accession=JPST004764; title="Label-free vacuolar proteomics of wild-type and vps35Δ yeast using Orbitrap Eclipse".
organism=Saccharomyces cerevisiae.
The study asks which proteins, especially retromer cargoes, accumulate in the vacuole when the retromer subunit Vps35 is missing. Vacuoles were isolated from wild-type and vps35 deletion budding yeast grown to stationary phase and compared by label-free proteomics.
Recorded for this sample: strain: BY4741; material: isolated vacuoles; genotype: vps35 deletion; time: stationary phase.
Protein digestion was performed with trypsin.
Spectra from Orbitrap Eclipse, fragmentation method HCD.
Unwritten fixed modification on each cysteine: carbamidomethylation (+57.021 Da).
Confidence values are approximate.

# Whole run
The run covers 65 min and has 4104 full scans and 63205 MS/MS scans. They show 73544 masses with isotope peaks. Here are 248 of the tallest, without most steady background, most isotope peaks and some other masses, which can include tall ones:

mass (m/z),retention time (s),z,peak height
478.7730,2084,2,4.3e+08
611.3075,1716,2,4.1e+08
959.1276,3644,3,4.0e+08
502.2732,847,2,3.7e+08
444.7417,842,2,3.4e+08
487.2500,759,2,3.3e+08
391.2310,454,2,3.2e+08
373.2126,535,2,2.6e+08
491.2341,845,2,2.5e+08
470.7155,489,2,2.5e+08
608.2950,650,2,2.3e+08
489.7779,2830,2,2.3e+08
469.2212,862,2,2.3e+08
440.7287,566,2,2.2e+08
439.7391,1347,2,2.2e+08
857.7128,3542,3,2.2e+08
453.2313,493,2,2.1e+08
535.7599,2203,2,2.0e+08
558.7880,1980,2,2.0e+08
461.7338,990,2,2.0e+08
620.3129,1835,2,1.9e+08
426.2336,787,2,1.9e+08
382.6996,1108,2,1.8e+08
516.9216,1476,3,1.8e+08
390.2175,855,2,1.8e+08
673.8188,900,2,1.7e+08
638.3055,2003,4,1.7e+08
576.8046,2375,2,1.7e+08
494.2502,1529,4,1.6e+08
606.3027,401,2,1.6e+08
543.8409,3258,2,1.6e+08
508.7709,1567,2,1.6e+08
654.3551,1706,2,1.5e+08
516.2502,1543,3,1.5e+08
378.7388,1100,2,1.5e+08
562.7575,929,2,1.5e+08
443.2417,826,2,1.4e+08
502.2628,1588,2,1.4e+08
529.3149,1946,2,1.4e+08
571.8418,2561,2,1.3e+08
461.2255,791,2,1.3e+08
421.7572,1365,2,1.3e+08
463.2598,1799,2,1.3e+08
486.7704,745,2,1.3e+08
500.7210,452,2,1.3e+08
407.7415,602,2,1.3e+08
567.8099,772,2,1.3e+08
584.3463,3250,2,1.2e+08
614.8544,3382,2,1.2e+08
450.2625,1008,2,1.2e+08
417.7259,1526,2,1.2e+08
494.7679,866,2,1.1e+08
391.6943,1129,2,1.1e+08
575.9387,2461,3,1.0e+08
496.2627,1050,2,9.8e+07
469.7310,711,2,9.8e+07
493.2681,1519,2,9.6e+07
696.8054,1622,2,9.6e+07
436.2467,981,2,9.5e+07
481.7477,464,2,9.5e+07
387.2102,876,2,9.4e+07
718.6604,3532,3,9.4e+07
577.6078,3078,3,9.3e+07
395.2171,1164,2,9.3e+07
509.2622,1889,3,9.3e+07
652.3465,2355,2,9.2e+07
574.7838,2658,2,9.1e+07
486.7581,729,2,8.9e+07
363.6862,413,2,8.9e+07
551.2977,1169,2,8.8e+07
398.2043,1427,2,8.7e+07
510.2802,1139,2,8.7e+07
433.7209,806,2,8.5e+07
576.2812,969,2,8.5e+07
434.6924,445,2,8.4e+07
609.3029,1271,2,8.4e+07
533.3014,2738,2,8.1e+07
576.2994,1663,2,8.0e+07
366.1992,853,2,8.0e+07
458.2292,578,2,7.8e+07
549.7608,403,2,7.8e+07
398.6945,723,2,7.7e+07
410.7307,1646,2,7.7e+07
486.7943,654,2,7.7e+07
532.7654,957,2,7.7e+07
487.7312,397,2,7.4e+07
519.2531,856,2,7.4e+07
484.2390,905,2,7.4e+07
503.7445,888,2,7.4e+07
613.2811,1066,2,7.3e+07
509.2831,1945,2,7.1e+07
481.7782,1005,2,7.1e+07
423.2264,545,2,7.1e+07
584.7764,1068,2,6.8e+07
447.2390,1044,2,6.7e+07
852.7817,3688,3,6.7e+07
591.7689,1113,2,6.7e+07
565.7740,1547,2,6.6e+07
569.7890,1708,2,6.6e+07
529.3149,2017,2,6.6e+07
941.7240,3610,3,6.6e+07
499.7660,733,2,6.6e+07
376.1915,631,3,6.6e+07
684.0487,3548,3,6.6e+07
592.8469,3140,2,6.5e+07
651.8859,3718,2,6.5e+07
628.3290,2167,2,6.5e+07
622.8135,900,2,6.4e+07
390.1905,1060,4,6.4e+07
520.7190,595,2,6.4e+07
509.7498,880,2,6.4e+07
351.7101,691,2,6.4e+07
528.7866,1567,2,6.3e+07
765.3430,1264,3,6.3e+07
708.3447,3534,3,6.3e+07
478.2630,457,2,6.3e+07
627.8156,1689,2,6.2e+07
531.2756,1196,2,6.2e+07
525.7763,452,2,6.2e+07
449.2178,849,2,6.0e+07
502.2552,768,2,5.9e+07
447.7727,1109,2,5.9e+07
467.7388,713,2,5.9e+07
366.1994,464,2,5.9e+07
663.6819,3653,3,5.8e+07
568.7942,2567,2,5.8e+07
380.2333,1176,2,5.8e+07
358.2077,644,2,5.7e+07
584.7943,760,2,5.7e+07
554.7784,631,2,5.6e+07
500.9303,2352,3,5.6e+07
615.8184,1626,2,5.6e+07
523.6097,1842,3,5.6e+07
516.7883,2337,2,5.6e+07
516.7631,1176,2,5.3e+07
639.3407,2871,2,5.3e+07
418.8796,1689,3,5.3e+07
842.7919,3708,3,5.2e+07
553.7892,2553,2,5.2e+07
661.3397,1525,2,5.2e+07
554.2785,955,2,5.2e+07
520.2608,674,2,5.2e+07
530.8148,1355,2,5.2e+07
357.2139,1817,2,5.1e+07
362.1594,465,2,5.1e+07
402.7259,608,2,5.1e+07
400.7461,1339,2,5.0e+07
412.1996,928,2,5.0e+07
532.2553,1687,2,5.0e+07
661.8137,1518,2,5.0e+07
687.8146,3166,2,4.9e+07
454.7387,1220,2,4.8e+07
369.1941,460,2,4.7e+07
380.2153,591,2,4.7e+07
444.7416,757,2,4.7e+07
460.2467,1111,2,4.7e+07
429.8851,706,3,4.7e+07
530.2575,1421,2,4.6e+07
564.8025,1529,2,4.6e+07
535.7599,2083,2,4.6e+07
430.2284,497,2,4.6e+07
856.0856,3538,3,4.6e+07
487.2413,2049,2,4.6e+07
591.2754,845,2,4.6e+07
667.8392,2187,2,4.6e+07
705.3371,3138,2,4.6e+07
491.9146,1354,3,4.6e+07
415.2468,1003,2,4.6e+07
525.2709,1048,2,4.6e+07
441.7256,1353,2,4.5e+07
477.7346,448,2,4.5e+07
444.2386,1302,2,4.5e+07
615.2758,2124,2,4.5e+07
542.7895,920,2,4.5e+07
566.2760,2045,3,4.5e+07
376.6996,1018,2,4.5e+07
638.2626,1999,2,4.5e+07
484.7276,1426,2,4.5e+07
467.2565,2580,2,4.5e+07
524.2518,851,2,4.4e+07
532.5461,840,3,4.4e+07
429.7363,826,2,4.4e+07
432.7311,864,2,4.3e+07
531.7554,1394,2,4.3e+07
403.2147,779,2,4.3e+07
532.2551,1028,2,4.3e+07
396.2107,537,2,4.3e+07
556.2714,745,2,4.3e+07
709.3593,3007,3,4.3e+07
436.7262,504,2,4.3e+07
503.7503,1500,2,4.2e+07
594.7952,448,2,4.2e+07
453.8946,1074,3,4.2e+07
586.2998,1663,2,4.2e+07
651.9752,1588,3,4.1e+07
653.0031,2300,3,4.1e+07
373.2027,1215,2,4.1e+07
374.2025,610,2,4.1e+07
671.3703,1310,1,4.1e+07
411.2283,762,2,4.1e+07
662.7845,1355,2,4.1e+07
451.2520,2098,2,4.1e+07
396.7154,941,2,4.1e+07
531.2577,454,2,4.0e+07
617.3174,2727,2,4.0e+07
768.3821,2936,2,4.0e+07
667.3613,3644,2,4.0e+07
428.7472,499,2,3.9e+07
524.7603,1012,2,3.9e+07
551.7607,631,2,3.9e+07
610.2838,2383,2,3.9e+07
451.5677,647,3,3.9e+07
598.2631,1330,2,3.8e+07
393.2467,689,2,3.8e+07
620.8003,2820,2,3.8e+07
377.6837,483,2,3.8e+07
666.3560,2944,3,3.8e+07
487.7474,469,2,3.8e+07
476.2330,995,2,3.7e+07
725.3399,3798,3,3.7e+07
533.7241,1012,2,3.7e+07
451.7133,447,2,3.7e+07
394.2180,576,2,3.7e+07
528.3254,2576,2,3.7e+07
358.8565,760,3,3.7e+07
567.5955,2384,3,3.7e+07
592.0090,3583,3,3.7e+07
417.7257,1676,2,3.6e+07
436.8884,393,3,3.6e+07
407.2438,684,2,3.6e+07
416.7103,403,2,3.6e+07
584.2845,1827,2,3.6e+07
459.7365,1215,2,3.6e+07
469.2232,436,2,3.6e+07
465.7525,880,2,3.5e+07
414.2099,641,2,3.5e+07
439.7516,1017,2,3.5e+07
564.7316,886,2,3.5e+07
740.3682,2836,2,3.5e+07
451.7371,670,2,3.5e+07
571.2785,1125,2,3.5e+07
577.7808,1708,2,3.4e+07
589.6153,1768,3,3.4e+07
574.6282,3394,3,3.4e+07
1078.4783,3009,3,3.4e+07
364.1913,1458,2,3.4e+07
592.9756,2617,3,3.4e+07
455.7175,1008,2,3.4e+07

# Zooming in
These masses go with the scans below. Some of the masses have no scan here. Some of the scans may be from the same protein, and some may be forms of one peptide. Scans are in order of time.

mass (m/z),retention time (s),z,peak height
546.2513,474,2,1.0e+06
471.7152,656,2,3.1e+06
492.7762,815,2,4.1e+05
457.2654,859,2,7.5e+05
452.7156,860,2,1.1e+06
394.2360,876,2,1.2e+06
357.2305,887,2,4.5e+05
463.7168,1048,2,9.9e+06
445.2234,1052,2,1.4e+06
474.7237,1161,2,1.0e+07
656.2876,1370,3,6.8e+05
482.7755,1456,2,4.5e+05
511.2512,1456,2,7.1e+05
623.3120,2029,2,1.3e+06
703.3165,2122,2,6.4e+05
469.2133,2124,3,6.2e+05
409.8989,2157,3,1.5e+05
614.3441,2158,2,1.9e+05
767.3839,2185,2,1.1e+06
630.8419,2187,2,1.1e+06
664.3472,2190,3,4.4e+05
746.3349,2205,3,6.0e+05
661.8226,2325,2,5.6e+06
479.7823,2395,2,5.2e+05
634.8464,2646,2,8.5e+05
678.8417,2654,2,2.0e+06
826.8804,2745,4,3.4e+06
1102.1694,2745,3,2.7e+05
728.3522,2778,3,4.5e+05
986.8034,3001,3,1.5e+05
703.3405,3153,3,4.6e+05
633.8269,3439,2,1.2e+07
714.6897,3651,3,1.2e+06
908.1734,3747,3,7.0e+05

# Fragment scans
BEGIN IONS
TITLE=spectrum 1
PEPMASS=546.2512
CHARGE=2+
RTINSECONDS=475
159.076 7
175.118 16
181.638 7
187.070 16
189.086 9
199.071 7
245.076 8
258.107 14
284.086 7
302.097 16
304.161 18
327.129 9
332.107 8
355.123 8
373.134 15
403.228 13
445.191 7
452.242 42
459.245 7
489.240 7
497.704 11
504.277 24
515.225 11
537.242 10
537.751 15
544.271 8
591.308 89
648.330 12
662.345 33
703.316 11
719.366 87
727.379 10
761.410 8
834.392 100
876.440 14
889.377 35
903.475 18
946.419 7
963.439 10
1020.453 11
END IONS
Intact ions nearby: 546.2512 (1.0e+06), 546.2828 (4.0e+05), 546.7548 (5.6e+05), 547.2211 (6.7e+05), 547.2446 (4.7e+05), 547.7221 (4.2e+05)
Potential peptides: {"AGEDGASTVER": "99%"}
Labelled peaks: 175.12 y1 | 304.16 y2 | 403.23 y3 | 504.28 y4 | 591.31 y5 | 662.35 y6 | 719.37 y7 | 834.39 y8 | 963.44 y9 | 1020.45 y10 | 258.11 b3 | 373.13 b4 | 355.12 b4-H2O | 537.24 prec-H2O^2+ | 159.08 internal AS | 187.07 internal GE | 189.09 internal ST | 245.08 internal ED | 284.09 internal GED-H2O | 302.10 internal GED
Further peaks fit a co-eluting peptide: DTDLTDREK [z=2] - 332.11 b3 | 445.19 b4 | 648.33 y5 | 761.41 y6 | 876.44 y7

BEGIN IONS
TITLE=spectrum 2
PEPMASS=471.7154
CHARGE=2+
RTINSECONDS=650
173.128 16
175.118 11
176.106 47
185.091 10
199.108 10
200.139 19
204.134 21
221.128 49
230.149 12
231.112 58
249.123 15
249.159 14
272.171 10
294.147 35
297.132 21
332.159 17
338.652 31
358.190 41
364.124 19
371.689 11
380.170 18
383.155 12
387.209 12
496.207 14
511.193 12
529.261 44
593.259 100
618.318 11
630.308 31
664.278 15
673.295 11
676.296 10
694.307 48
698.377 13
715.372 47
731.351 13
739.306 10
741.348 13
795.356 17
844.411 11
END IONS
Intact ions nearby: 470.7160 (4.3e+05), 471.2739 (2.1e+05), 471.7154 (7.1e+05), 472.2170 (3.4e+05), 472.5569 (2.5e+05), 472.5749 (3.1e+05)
Potential peptides: {"FTTPSDM[Oxidation]K": "99%"}
Labelled peaks: 294.15 y2 | 496.21 y4 | 593.26 y5 | 297.13 y5^2+ | 694.31 y6 | 795.36 y7 | 249.12 b2 | 230.15 y2-CH4SO | 529.26 y5-CH4SO | 630.31 y6-CH4SO | 676.30 y6-H2O | 338.65 y6-H2O^2+ | 731.35 y7-CH4SO | 231.11 b2-H2O | 332.16 b3-H2O | 221.13 a2 | 185.09 internal PS | 199.11 internal TP

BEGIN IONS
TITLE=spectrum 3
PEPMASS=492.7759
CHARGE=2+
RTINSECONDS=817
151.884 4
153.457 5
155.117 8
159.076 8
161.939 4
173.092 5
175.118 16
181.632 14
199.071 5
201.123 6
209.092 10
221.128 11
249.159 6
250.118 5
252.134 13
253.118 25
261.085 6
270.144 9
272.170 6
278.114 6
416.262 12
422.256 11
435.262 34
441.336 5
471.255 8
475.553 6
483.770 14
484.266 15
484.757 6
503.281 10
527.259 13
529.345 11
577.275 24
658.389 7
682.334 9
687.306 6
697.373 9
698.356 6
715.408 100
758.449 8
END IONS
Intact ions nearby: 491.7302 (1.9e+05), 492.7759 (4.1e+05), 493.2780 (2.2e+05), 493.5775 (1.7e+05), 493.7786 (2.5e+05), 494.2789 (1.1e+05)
Potential peptides: no peptide assigned

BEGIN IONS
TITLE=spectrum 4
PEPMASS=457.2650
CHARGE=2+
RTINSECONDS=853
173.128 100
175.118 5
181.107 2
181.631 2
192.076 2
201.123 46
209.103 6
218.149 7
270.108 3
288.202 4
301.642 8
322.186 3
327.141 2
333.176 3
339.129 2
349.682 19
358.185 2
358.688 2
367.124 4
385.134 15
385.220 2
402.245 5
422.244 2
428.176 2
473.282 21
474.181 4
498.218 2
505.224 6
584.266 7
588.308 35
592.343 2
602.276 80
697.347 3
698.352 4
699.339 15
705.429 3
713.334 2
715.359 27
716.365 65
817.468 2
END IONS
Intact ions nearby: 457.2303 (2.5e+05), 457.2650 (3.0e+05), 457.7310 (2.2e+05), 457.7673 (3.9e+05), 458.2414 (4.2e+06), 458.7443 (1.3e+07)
Potential peptides: {"AHLVAFQK": "90%"}
Labelled peaks: 592.34 y5 | 705.43 y6 | 209.10 b2 | 322.19 b3 | 181.11 a2

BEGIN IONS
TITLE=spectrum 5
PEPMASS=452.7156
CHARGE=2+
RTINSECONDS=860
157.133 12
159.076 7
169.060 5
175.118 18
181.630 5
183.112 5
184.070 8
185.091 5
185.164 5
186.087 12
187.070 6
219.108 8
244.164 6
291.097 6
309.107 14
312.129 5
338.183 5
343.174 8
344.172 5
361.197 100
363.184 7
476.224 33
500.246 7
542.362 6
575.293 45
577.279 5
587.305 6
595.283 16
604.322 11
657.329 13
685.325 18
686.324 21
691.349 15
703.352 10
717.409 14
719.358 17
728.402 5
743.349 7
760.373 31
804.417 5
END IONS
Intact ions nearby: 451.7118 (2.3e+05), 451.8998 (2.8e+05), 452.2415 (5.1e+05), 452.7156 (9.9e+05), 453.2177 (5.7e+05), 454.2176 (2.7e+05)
Potential peptides: {"GSGQVDWR": "99%"}
Labelled peaks: 175.12 y1 | 361.20 y2 | 476.22 y3 | 575.29 y4 | 703.35 y5 | 760.37 y6 | 344.17 y2-NH3 | 686.32 y5-NH3 | 343.17 y5-H2O^2+ | 743.35 y6-NH3 | 184.07 b3-H2O | 312.13 b4-H2O | 186.09 internal GQ

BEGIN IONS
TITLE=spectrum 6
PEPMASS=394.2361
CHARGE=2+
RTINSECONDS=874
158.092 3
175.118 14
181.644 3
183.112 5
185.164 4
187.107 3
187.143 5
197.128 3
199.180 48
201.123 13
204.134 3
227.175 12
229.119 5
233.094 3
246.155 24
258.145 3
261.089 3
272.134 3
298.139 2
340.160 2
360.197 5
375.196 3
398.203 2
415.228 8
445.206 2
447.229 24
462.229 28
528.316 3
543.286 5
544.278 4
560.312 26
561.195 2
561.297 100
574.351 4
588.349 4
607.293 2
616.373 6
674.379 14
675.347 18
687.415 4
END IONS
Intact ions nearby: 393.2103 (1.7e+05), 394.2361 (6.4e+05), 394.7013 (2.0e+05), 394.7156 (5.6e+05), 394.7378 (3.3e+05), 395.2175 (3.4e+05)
Potential peptides: {"LIVSEAR": "99%"}
Labelled peaks: 175.12 y1 | 246.16 y2 | 375.20 y3 | 462.23 y4 | 561.30 y5 | 674.38 y6 | 227.18 b2 | 158.09 y1-NH3 | 445.21 y4-NH3 | 543.29 y5-H2O | 199.18 a2 | 187.11 internal VS

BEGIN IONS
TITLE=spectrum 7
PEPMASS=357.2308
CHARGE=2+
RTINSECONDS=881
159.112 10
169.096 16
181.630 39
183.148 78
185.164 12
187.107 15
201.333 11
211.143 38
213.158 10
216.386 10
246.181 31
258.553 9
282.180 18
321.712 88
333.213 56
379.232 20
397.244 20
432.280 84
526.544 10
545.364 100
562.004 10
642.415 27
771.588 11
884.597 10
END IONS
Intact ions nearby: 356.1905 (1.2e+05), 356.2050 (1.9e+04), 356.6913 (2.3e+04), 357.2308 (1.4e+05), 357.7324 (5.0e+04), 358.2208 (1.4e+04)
Potential peptides: {"APIVSVK": "99%"}
Labelled peaks: 246.18 y2 | 333.21 y3 | 432.28 y4 | 545.36 y5 | 642.42 y6 | 321.71 y6^2+ | 169.10 b2 | 282.18 b3 | 159.11 internal VS-CO | 183.15 internal PI-CO | 185.16 internal IV-CO | 187.11 internal VS | 211.14 internal PI | 213.16 internal IV | 397.24 internal PIVS

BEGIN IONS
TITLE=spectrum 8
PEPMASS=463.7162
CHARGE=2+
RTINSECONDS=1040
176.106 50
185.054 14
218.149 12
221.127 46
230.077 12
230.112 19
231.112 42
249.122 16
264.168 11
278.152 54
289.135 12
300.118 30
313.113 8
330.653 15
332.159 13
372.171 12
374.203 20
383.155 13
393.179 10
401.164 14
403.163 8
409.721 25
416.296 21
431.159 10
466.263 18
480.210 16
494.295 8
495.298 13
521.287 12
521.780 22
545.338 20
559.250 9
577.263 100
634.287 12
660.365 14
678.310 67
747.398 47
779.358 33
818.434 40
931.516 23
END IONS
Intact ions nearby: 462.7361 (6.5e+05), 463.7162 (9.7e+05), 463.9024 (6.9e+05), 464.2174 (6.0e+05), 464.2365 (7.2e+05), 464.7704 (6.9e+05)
Against scan 2, this peptide measures about 16.00 Da lighter. Shared peaks include that scan's b2. Moved by the same mass, divided by the ion's charge: that scan's y2 to 278.15, y4 to 480.21, y5 to 577.26, y5^2+ to 289.14, y6 to 678.31.
Potential peptides: {"FTTPSDMK": "99%"}
Labelled peaks: 278.15 y2 | 393.18 y3 | 480.21 y4 | 577.26 y5 | 289.14 y5^2+ | 678.31 y6 | 779.36 y7 | 249.12 b2 | 559.25 y5-H2O | 330.65 y6-H2O^2+ | 231.11 b2-H2O | 332.16 b3-H2O | 221.13 a2 | 300.12 internal PSD | 401.16 internal TPSD | 431.16 internal PSDM

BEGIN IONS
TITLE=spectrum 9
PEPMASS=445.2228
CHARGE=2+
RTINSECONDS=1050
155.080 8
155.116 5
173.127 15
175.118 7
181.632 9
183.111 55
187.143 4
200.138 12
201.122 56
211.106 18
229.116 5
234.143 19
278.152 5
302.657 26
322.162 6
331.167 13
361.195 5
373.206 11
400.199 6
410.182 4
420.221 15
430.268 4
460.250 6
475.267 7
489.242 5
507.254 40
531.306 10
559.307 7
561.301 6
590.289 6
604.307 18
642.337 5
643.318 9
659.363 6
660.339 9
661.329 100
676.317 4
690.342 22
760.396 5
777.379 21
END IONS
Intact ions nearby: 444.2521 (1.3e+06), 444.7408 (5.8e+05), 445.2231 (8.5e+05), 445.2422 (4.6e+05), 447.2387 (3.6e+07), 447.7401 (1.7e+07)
Potential peptides: {"EVGPSWSK": "99%"}
Labelled peaks: 234.14 y2 | 420.22 y3 | 507.25 y4 | 604.31 y5 | 302.66 y5^2+ | 661.33 y6 | 331.17 y6^2+ | 760.40 y7 | 229.12 b2 | 489.24 y4-H2O | 643.32 y6-H2O | 322.16 y6-H2O^2+ | 211.11 b2-H2O | 201.12 a2 | 155.08 internal GP

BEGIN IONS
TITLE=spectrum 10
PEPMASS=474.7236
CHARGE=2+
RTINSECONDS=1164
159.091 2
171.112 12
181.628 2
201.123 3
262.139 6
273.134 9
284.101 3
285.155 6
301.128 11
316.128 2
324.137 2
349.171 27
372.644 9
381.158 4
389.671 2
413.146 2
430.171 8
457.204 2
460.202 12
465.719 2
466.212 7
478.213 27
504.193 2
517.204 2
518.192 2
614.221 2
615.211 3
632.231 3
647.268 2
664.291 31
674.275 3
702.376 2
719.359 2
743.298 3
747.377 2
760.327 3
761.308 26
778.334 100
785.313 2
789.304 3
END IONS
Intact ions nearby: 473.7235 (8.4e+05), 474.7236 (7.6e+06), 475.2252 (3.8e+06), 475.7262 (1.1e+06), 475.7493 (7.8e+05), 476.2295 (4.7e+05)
Potential peptides: {"GINWESDK": "99%"}
Labelled peaks: 262.14 y2 | 349.17 y3 | 478.21 y4 | 664.29 y5 | 778.33 y6 | 389.67 y6^2+ | 171.11 b2 | 285.16 b3 | 460.20 y4-H2O | 647.27 y5-NH3 | 324.14 y5-NH3^2+ | 760.33 y6-H2O | 761.31 y6-NH3 | 381.16 y6-NH3^2+ | 785.31 b7-NH3 | 465.72 prec-H2O^2+ | 466.21 prec-NH3^2+ | 273.13 internal NW-CO | 301.13 internal NW | 316.13 internal WE | 430.17 internal NWE | 517.20 internal NWES | 159.09 imm. W

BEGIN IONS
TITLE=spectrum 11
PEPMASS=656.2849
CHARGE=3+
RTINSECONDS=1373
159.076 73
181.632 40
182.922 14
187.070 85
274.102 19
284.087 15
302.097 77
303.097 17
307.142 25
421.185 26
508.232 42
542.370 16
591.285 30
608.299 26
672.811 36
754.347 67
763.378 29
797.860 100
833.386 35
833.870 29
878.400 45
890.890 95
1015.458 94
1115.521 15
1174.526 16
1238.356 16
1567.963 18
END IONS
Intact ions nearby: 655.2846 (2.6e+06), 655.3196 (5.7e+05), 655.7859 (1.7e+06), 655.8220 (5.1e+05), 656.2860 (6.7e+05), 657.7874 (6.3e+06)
Potential peptides: {"GEDASYETVHDATGINCK": "99%"}
Labelled peaks: 307.14 y2 | 421.19 y3 | 591.29 y5 | 763.38 y7 | 878.40 y8 | 1015.46 y9 | 508.23 y9^2+ | 672.81 y12^2+ | 754.35 y13^2+ | 797.86 y14^2+ | 833.39 y15^2+ | 890.89 y16^2+ | 187.07 b2 | 302.10 b3 | 284.09 b3-H2O | 159.08 a2 | 274.10 a3

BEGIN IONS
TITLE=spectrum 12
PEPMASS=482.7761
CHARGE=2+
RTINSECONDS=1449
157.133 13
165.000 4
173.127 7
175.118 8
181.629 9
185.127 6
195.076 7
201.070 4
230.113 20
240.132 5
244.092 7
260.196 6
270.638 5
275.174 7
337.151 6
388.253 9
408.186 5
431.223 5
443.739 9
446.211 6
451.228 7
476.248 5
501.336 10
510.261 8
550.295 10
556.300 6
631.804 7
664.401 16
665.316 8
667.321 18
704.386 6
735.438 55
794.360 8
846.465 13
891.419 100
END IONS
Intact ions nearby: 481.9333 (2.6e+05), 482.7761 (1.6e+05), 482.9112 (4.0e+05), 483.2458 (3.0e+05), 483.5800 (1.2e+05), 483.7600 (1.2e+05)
Potential peptides: {"TQAYIAGLK": "99%"}
Labelled peaks: 260.20 y2 | 388.25 y4 | 501.34 y5 | 664.40 y6 | 735.44 y7 | 230.11 b2 | 846.47 y8-NH3 | 476.25 internal QAYI

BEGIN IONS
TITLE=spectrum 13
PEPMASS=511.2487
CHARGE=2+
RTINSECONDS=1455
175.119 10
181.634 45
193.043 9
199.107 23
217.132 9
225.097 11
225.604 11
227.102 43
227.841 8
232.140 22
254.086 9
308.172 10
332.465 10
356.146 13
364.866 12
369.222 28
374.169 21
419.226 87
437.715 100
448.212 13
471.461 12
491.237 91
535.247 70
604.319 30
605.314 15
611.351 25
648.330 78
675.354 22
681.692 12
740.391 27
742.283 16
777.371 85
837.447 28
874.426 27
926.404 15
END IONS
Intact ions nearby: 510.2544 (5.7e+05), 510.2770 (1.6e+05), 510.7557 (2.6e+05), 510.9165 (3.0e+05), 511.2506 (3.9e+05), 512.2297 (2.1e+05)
Potential peptides: {"FPEISSEGR": "99%"}
Labelled peaks: 175.12 y1 | 232.14 y2 | 448.21 y4 | 535.25 y5 | 648.33 y6 | 777.37 y7 | 874.43 y8 | 437.72 y8^2+ | 374.17 b3 | 217.13 a2 | 199.11 internal PE-CO | 227.10 internal PE
Further peaks fit a co-eluting peptide: LAPEEIPPR [z=2] - 369.22 y3 | 611.35 y5 | 740.39 y6 | 837.45 y7

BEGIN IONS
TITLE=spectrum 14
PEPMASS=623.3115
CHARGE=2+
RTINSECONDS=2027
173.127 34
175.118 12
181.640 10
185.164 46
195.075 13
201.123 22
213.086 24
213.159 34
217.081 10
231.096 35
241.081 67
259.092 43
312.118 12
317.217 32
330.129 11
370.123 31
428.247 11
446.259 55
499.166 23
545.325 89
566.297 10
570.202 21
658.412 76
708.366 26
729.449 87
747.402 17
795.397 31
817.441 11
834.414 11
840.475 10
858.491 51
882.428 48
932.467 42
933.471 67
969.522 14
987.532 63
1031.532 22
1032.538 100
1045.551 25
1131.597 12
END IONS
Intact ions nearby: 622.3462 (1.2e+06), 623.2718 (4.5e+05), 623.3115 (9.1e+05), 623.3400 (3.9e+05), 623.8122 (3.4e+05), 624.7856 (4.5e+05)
Potential peptides: {"EEEEALVEGLK": "99%"}
Labelled peaks: 317.22 y3 | 446.26 y4 | 545.33 y5 | 658.41 y6 | 729.45 y7 | 858.49 y8 | 987.53 y9 | 259.09 b2 | 428.25 y4-H2O | 840.48 y8-H2O | 969.52 y9-H2O | 241.08 b2-H2O | 370.12 b3-H2O | 499.17 b4-H2O | 570.20 b5-H2O | 231.10 a2 | 185.16 internal LV-CO | 213.16 internal LV | 312.12 internal EEA-H2O | 330.13 internal EEA

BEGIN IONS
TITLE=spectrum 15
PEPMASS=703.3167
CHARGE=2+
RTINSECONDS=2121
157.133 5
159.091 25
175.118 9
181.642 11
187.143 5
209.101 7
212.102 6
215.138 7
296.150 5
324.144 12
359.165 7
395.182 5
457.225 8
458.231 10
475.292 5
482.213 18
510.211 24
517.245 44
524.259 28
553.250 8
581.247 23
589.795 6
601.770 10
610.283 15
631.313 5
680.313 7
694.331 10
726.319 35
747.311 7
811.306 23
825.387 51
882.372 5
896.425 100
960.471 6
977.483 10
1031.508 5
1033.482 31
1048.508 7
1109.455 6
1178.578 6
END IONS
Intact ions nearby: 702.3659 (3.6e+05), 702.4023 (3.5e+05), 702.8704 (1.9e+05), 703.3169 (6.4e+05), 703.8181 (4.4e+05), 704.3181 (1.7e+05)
Potential peptides: {"GEWHAVSDYWR": "99%"}
Labelled peaks: 175.12 y1 | 524.26 y3 | 726.32 y5 | 825.39 y6 | 896.43 y7 | 1033.48 y8 | 517.25 y8^2+ | 610.28 y9^2+ | 510.21 b4 | 581.25 b5 | 680.31 b6 | 882.37 b8 | 601.77 y9-NH3^2+ | 482.21 a4 | 553.25 a5 | 209.10 internal HA | 296.15 internal WH-CO | 324.14 internal WH | 395.18 internal WHA | 159.09 imm. W

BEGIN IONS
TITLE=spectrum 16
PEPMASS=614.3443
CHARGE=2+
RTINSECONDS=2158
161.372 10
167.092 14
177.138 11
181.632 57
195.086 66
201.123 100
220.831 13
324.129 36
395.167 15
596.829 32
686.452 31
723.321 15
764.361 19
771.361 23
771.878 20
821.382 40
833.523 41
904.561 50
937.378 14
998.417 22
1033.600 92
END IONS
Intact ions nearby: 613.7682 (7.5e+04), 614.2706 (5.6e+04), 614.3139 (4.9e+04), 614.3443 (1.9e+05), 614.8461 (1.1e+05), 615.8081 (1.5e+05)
Potential peptides: {"GHEAFIITAIR": "90%"}
Labelled peaks: 686.45 y6 | 833.52 y7 | 904.56 y8 | 1033.60 y9 | 195.09 b2 | 324.13 b3 | 395.17 b4 | 167.09 a2

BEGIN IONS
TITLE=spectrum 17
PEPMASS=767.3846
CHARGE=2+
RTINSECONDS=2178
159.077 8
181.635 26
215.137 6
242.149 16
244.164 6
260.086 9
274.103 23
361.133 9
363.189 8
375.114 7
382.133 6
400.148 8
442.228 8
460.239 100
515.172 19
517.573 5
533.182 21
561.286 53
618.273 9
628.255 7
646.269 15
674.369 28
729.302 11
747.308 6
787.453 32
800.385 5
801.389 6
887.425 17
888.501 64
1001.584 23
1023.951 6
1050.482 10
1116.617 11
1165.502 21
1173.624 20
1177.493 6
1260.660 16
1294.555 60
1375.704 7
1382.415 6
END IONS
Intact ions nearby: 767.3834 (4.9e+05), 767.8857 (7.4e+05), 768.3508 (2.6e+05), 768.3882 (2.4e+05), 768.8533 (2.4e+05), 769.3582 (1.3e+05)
Potential peptides: {"TGDSGDITLLTPSEK": "99%"}
Labelled peaks: 363.19 y3 | 460.24 y4 | 561.29 y5 | 674.37 y6 | 787.45 y7 | 888.50 y8 | 1001.58 y9 | 1116.62 y10 | 1173.62 y11 | 1260.66 y12 | 1375.70 y13 | 159.08 b2 | 274.10 b3 | 361.13 b4 | 533.18 b6 | 646.27 b7 | 747.31 b8 | 442.23 y4-H2O | 400.15 b5-H2O | 515.17 b6-H2O | 628.26 b7-H2O | 729.30 b8-H2O | 618.27 a7 | 215.14 internal IT | 260.09 internal GDS | 375.11 internal DSGD

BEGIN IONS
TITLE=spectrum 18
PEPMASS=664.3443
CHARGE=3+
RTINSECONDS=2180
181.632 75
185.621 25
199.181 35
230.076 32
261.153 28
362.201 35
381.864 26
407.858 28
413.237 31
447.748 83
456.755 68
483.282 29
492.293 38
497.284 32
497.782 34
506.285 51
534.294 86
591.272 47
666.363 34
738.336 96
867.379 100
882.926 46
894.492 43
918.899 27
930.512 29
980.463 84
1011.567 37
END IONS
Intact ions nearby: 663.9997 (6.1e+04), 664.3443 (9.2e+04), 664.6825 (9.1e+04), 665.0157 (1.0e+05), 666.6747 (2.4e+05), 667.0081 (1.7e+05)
Potential peptides: {"LIGHHGPISVLEFNDTNK": "90%"}
Labelled peaks: 261.15 y2 | 362.20 y3 | 591.27 y5 | 738.34 y6 | 867.38 y7 | 980.46 y8 | 882.93 y16^2+ | 413.24 b8^2+ | 456.76 b9^2+ | 1011.57 b10 | 506.29 b10^2+ | 894.49 b9-H2O | 447.75 b9-H2O^2+ | 497.28 b10-H2O^2+ | 199.18 a2 | 230.08 internal ND | 497.78 b10-H2O^2+ isotope

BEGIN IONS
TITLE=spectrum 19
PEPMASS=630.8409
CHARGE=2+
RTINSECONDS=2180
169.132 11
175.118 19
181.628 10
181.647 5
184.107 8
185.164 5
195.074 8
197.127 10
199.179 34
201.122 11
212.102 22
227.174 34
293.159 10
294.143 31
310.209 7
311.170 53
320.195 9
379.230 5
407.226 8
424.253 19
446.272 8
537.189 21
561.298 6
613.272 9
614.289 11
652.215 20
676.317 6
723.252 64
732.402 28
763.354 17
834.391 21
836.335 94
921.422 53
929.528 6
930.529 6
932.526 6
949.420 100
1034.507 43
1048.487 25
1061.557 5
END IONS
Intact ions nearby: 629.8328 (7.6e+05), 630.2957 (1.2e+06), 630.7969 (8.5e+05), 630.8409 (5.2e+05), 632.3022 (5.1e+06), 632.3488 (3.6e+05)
Potential peptides: {"LLLSASDDGTLR": "99%"}
Labelled peaks: 175.12 y1 | 446.27 y4 | 561.30 y5 | 676.32 y6 | 763.35 y7 | 834.39 y8 | 921.42 y9 | 1034.51 y10 | 227.17 b2 | 199.18 a2

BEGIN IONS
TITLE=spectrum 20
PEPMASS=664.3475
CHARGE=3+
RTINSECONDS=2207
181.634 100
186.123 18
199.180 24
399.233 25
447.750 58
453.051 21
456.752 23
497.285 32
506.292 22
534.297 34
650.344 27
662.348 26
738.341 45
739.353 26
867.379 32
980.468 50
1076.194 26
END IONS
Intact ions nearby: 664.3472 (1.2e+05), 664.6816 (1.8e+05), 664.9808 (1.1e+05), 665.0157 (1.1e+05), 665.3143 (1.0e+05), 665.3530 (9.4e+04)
The same precursor as scan 18 and at about the same time. Recurring here: that scan's b9^2+, b10^2+, y6, y7 and y8.
Potential peptides: {"LIGHHGPISVLEFNDTNK": "60%"}
Labelled peaks: 738.34 y6 | 867.38 y7 | 980.47 y8 | 456.75 b9^2+ | 506.29 b10^2+ | 447.75 b9-H2O^2+ | 497.29 b10-H2O^2+ | 199.18 a2

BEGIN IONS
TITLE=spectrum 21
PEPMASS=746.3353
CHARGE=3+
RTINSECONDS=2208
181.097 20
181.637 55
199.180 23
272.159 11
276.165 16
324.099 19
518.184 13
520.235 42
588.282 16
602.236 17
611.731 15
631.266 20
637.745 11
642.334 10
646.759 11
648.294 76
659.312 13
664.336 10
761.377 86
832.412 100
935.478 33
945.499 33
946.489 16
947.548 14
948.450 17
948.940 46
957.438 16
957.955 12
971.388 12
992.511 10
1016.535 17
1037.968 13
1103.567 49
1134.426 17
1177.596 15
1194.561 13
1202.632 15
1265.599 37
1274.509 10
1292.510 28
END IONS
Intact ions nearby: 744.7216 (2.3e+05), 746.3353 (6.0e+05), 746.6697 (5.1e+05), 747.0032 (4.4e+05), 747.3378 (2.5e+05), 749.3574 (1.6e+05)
Potential peptides: {"YCQEMGHEVSALALQDETR": "99%"}
Labelled peaks: 276.17 y2 | 520.24 y4 | 648.29 y5 | 761.38 y6 | 832.41 y7 | 945.50 y8 | 1016.54 y9 | 1103.57 y10 | 1202.63 y11 | 324.10 b2 | 518.18 b8^2+ | 1134.43 b9 | 1292.51 b11 | 646.76 b11^2+ | 631.27 y5-NH3 | 948.45 y17-H2O^2+ | 948.94 y17-NH3^2+ | 602.24 b10-H2O^2+ | 637.75 b11-H2O^2+ | 272.16 internal SAL

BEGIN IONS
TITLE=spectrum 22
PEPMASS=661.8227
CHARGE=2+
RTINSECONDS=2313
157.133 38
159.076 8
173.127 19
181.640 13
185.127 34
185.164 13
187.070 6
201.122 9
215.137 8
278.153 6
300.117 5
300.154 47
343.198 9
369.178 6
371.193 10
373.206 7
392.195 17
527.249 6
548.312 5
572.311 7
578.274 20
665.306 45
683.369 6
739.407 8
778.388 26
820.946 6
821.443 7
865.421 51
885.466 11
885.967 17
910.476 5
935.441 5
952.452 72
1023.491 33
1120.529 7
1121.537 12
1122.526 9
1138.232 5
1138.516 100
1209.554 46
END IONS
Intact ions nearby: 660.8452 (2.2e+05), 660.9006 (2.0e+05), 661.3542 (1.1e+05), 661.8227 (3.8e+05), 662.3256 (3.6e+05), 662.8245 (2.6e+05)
Potential peptides: {"IADASSLSWNMK": "99%"}
Labelled peaks: 278.15 y2 | 392.20 y3 | 578.27 y4 | 665.31 y5 | 778.39 y6 | 865.42 y7 | 952.45 y8 | 1023.49 y9 | 1138.52 y10 | 1209.55 y11 | 185.13 b2 | 300.15 b3 | 371.19 b4 | 527.25 b6-H2O | 157.13 a2 | 343.20 a4 | 159.08 internal AS | 173.13 internal SL-CO | 187.07 internal AD | 201.12 internal SL

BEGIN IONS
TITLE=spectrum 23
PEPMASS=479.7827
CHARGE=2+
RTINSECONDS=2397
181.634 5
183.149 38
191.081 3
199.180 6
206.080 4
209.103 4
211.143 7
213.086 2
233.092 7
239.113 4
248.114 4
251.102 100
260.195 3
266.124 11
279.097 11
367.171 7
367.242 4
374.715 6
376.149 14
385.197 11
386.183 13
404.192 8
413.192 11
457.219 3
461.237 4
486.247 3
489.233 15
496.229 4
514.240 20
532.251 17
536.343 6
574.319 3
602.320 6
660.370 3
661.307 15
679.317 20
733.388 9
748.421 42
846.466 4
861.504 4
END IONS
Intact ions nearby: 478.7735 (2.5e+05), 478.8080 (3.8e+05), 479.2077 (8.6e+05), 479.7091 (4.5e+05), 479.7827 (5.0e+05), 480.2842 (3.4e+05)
Potential peptides: {"PLPDYLIK": "95%"}
Labelled peaks: 260.20 y2 | 536.34 y4 | 748.42 y6 | 374.72 y6^2+ | 861.50 y7 | 211.14 b2 | 183.15 a2 | 376.15 internal PDY | 489.23 internal LPDY | 602.32 internal PDYLI

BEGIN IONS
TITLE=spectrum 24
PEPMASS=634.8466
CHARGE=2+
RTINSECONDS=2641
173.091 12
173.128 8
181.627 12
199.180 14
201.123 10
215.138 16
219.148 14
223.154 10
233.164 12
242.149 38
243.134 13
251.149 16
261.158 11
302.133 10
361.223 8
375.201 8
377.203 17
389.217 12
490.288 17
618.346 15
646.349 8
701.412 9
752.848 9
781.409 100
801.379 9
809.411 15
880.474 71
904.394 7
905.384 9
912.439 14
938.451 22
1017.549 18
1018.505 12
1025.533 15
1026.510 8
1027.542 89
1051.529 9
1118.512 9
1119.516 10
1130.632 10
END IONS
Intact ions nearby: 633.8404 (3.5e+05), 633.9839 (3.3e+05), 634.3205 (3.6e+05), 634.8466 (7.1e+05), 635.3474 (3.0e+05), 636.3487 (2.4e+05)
Potential peptides: {"GAIFVYQITEK": "99%"}
Labelled peaks: 377.20 y3 | 490.29 y4 | 618.35 y5 | 781.41 y6 | 880.47 y7 | 1027.54 y8 | 242.15 b3 | 389.22 b4 | 361.22 a4 | 215.14 internal IT | 233.16 internal IF-CO | 261.16 internal IF

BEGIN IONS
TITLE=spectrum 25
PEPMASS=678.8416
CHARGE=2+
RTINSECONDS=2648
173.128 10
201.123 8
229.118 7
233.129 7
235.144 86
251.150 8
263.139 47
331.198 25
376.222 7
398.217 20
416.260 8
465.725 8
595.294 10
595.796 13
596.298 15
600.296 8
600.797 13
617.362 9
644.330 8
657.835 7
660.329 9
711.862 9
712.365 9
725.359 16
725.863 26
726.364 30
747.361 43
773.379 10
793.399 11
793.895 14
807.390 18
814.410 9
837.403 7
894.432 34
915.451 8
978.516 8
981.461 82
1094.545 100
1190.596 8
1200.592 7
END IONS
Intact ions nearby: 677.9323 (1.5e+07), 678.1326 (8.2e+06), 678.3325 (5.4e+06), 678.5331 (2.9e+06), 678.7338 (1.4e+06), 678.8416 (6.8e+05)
Potential peptides: {"YVLSFSEDQIR": "99%"}
Labelled peaks: 416.26 y3 | 660.33 y5 | 747.36 y6 | 894.43 y7 | 981.46 y8 | 1094.55 y9 | 263.14 b2 | 376.22 b3 | 235.14 a2 | 173.13 internal LS-CO | 201.12 internal LS

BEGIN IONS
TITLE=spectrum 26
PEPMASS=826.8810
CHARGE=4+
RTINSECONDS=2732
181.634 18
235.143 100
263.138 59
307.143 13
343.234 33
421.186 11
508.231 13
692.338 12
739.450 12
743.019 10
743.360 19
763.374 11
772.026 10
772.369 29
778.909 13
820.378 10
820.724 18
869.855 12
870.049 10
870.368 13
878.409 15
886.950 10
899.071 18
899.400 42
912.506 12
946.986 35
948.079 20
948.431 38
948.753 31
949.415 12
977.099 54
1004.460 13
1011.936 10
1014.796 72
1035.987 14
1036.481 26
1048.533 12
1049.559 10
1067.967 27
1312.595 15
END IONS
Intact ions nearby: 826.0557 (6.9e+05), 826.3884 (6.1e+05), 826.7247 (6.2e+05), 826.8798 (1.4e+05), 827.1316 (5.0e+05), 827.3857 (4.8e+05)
Compared with scan 11, the neutral mass is about 1337.66 Da heavier. Recurring here: that scan's y2, y3, y7, y8 and y9^2+.
Potential peptides: {"YVLSFSEDQIRGEDASYETVHDATGINCK": "90%"}
Labelled peaks: 307.14 y2 | 421.19 y3 | 692.34 y6 | 763.37 y7 | 878.41 y8 | 508.23 y9^2+ | 870.05 y23^3+ | 899.07 y24^3+ | 948.08 y25^3+ | 977.10 y26^3+ | 1014.80 y27^3+ | 263.14 b2 | 820.38 b14^2+ | 235.14 a2 | 899.40 y24^3+ isotope

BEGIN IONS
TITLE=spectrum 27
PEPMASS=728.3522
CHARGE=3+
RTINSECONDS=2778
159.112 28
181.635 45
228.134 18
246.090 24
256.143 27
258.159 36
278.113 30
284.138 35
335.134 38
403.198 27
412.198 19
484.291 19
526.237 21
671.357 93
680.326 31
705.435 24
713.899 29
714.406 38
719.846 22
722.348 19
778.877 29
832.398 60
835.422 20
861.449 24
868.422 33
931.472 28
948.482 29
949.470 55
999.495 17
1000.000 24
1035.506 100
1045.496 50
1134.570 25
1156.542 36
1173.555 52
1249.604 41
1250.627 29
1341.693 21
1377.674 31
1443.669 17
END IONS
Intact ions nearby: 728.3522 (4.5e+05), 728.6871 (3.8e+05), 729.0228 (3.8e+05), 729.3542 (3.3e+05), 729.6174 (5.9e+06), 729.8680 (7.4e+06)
Potential peptides: {"YNGIMNLQDVSSYDVHVTK": "99%"}
Labelled peaks: 484.29 y4 | 861.45 y7 | 948.48 y8 | 1035.51 y9 | 1134.57 y10 | 1249.60 y11 | 1377.67 y12 | 868.42 y15^2+ | 278.11 b2 | 335.13 b3 | 680.33 y12-H2O^2+ | 722.35 prec-H2O^3+

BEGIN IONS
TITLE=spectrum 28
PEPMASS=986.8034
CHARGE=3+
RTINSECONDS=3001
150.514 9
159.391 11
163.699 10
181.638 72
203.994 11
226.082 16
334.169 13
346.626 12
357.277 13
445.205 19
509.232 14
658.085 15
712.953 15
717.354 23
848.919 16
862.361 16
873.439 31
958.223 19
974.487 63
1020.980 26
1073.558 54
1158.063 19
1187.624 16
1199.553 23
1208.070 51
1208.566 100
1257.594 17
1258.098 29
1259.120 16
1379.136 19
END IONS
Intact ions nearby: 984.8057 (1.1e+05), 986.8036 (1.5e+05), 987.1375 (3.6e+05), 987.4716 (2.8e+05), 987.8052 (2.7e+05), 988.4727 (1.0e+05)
Potential peptides: {"TTNQVTCLAWSHDGNSIVTGVENGELR": "90%"}
Labelled peaks: 717.35 y6 | 873.44 y8 | 974.49 y9 | 1073.56 y10 | 848.92 y16^2+ | 1020.98 y19^2+ | 1208.07 y22^2+ | 1257.59 y23^2+ | 445.21 b4 | 1199.55 y22-NH3^2+ | 1208.57 y22^2+ isotope | 1258.10 y23^2+ isotope

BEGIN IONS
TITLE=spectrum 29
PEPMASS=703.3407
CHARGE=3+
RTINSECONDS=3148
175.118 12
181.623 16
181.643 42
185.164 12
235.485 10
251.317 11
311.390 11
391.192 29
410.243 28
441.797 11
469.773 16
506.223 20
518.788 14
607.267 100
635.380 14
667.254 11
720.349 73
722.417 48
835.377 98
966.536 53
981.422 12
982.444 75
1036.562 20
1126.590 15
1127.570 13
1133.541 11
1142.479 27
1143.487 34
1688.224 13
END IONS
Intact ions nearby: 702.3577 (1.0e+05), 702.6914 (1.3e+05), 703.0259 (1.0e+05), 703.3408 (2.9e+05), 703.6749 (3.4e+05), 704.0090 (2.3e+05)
Potential peptides: {"IVLHTASPFCFDITDSER": "99%"}
Labelled peaks: 175.12 y1 | 391.19 y3 | 506.22 y4 | 607.27 y5 | 720.35 y6 | 835.38 y7 | 982.44 y8 | 1142.48 y9 | 635.38 b6 | 722.42 b7 | 410.24 b8^2+ | 966.54 b9 | 185.16 a2 | 667.25 internal PFCFD | 1143.49 y9 isotope

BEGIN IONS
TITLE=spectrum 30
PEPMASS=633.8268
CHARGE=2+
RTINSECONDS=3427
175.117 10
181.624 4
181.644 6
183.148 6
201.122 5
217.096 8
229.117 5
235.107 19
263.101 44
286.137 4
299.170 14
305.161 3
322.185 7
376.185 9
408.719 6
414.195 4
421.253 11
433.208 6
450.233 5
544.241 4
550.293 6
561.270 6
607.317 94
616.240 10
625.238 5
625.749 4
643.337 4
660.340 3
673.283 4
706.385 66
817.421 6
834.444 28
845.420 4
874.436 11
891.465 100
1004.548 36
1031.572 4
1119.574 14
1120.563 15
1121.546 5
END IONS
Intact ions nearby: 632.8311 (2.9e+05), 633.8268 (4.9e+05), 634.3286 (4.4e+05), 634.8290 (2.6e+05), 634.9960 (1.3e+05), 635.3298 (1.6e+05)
Potential peptides: {"FDLGQVGEVFR": "99%"}
Labelled peaks: 175.12 y1 | 322.19 y2 | 421.25 y3 | 550.29 y4 | 607.32 y5 | 706.39 y6 | 834.44 y7 | 891.47 y8 | 1004.55 y9 | 1119.57 y10 | 263.10 b2 | 376.19 b3 | 433.21 b4 | 305.16 y2-NH3 | 817.42 y7-NH3 | 408.72 y7-H2O^2+ | 874.44 y8-NH3 | 544.24 b5-NH3 | 235.11 a2 | 201.12 internal DL-CO | 229.12 internal DL | 286.14 internal DLG | 299.17 internal LGQ | 414.20 internal DLGQ

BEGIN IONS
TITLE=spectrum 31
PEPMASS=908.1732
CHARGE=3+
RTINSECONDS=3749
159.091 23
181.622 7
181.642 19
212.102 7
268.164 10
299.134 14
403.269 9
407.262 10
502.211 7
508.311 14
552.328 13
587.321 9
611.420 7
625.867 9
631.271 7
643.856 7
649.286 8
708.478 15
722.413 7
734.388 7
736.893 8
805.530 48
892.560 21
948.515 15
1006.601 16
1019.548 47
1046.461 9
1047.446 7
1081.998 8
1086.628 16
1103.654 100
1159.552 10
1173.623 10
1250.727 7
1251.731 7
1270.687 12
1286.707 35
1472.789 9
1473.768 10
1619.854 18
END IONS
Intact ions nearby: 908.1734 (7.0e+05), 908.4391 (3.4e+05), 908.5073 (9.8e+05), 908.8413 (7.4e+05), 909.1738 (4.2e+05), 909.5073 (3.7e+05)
Potential peptides: {"SPLLSVHDVAPGLWFPNSPPPLILR": "90%"}
Labelled peaks: 611.42 y5 | 708.48 y6 | 805.53 y7 | 403.27 y7^2+ | 892.56 y8 | 1006.60 y9 | 1103.65 y10 | 552.33 y10^2+ | 1250.73 y11 | 625.87 y11^2+ | 948.52 b9 | 1019.55 b10 | 1173.62 b12 | 587.32 b12^2+ | 1286.71 b13 | 643.86 b13^2+ | 1472.79 b14 | 736.89 b14^2+ | 1619.85 b15 | 1086.63 y10-NH3 | 212.10 internal PN | 268.16 internal VAP | 299.13 internal PNS | 159.09 imm. W | 1251.73 y11 isotope

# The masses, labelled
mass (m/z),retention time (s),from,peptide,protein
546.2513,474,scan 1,AGEDGASTVER,SIF2
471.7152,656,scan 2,FTTPSDM[Oxidation]K,LEM3
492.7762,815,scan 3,no label,-
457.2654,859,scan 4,AHLVAFQK,GRE2
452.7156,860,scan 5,GSGQVDWR,ECM38
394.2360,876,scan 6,LIVSEAR,GRE2
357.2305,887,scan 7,APIVSVK,SIF2
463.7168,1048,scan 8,FTTPSDMK,LEM3
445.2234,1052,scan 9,EVGPSWSK,TBF1
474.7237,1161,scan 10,GINWESDK,LEM3
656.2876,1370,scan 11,GEDASYETVHDATGINCK,LEM3
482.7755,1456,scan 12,TQAYIAGLK,TBF1
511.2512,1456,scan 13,FPEISSEGR,SIF2
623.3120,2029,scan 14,EEEEALVEGLK,TBF1
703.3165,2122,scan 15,GEWHAVSDYWR,ECM38
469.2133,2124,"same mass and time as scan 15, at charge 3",GEWHAVSDYWR,ECM38
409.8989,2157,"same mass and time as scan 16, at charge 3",GHEAFIITAIR,TBF1
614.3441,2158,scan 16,GHEAFIITAIR,TBF1
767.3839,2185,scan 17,TGDSGDITLLTPSEK,TBF1
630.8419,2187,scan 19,LLLSASDDGTLR,SIF2
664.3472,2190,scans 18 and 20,LIGHHGPISVLEFNDTNK,SIF2
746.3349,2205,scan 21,YCQEMGHEVSALALQDETR,SIF2
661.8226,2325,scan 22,IADASSLSWNMK,LEM3
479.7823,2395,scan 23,PLPDYLIK,TBF1
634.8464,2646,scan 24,GAIFVYQITEK,SIF2
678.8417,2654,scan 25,YVLSFSEDQIR,LEM3
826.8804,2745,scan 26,YVLSFSEDQIRGEDASYETVHDATGINCK,LEM3
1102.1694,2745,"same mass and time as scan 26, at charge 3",YVLSFSEDQIRGEDASYETVHDATGINCK,LEM3
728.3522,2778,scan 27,YNGIMNLQDVSSYDVHVTK,ECM38
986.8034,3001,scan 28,TTNQVTCLAWSHDGNSIVTGVENGELR,SIF2
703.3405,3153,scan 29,IVLHTASPFCFDITDSER,GRE2
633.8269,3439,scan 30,FDLGQVGEVFR,LEM3
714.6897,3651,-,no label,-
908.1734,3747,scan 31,SPLLSVHDVAPGLWFPNSPPPLILR,TBF1

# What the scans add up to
- Scans 1, 7, 13, 18, 19, 21, 24 and 28: 8 peptides of SIR4-interacting protein SIF2 (SIF2, P38262). These scans cover residues 15-33, 98-106, 118-128, 219-245, 262-268, 339-349 and 355-384 of its 535 residues. Scan 20 may belong here too.
- Scans 2, 8, 10, 11, 22, 25, 26 and 30: 7 peptides of Phospholipid-transporting ATPase accessory subunit LEM3 (LEM3, P42838). These scans cover residues 4-14, 163-170, 189-217, 263-270 and 403-414 of its 414 residues.
- Scans 4, 6 and 29: 3 peptides of NADPH-dependent methylglyoxal reductase GRE2 (GRE2, Q12068). These scans cover residues 77-94, 248-255 and 263-269 of its 342 residues.
- Scans 5, 15 and 27: 3 peptides of Glutathione hydrolase proenzyme (ECM38, Q05902). These scans cover residues 220-227, 322-340 and 642-652 of its 660 residues.
- Scans 9, 12, 14, 16, 17, 23 and 31: 7 peptides of Protein TBF1 (TBF1, Q02457). These scans cover residues 93-128, 189-197, 232-246, 415-433 and 473-480 of its 562 residues.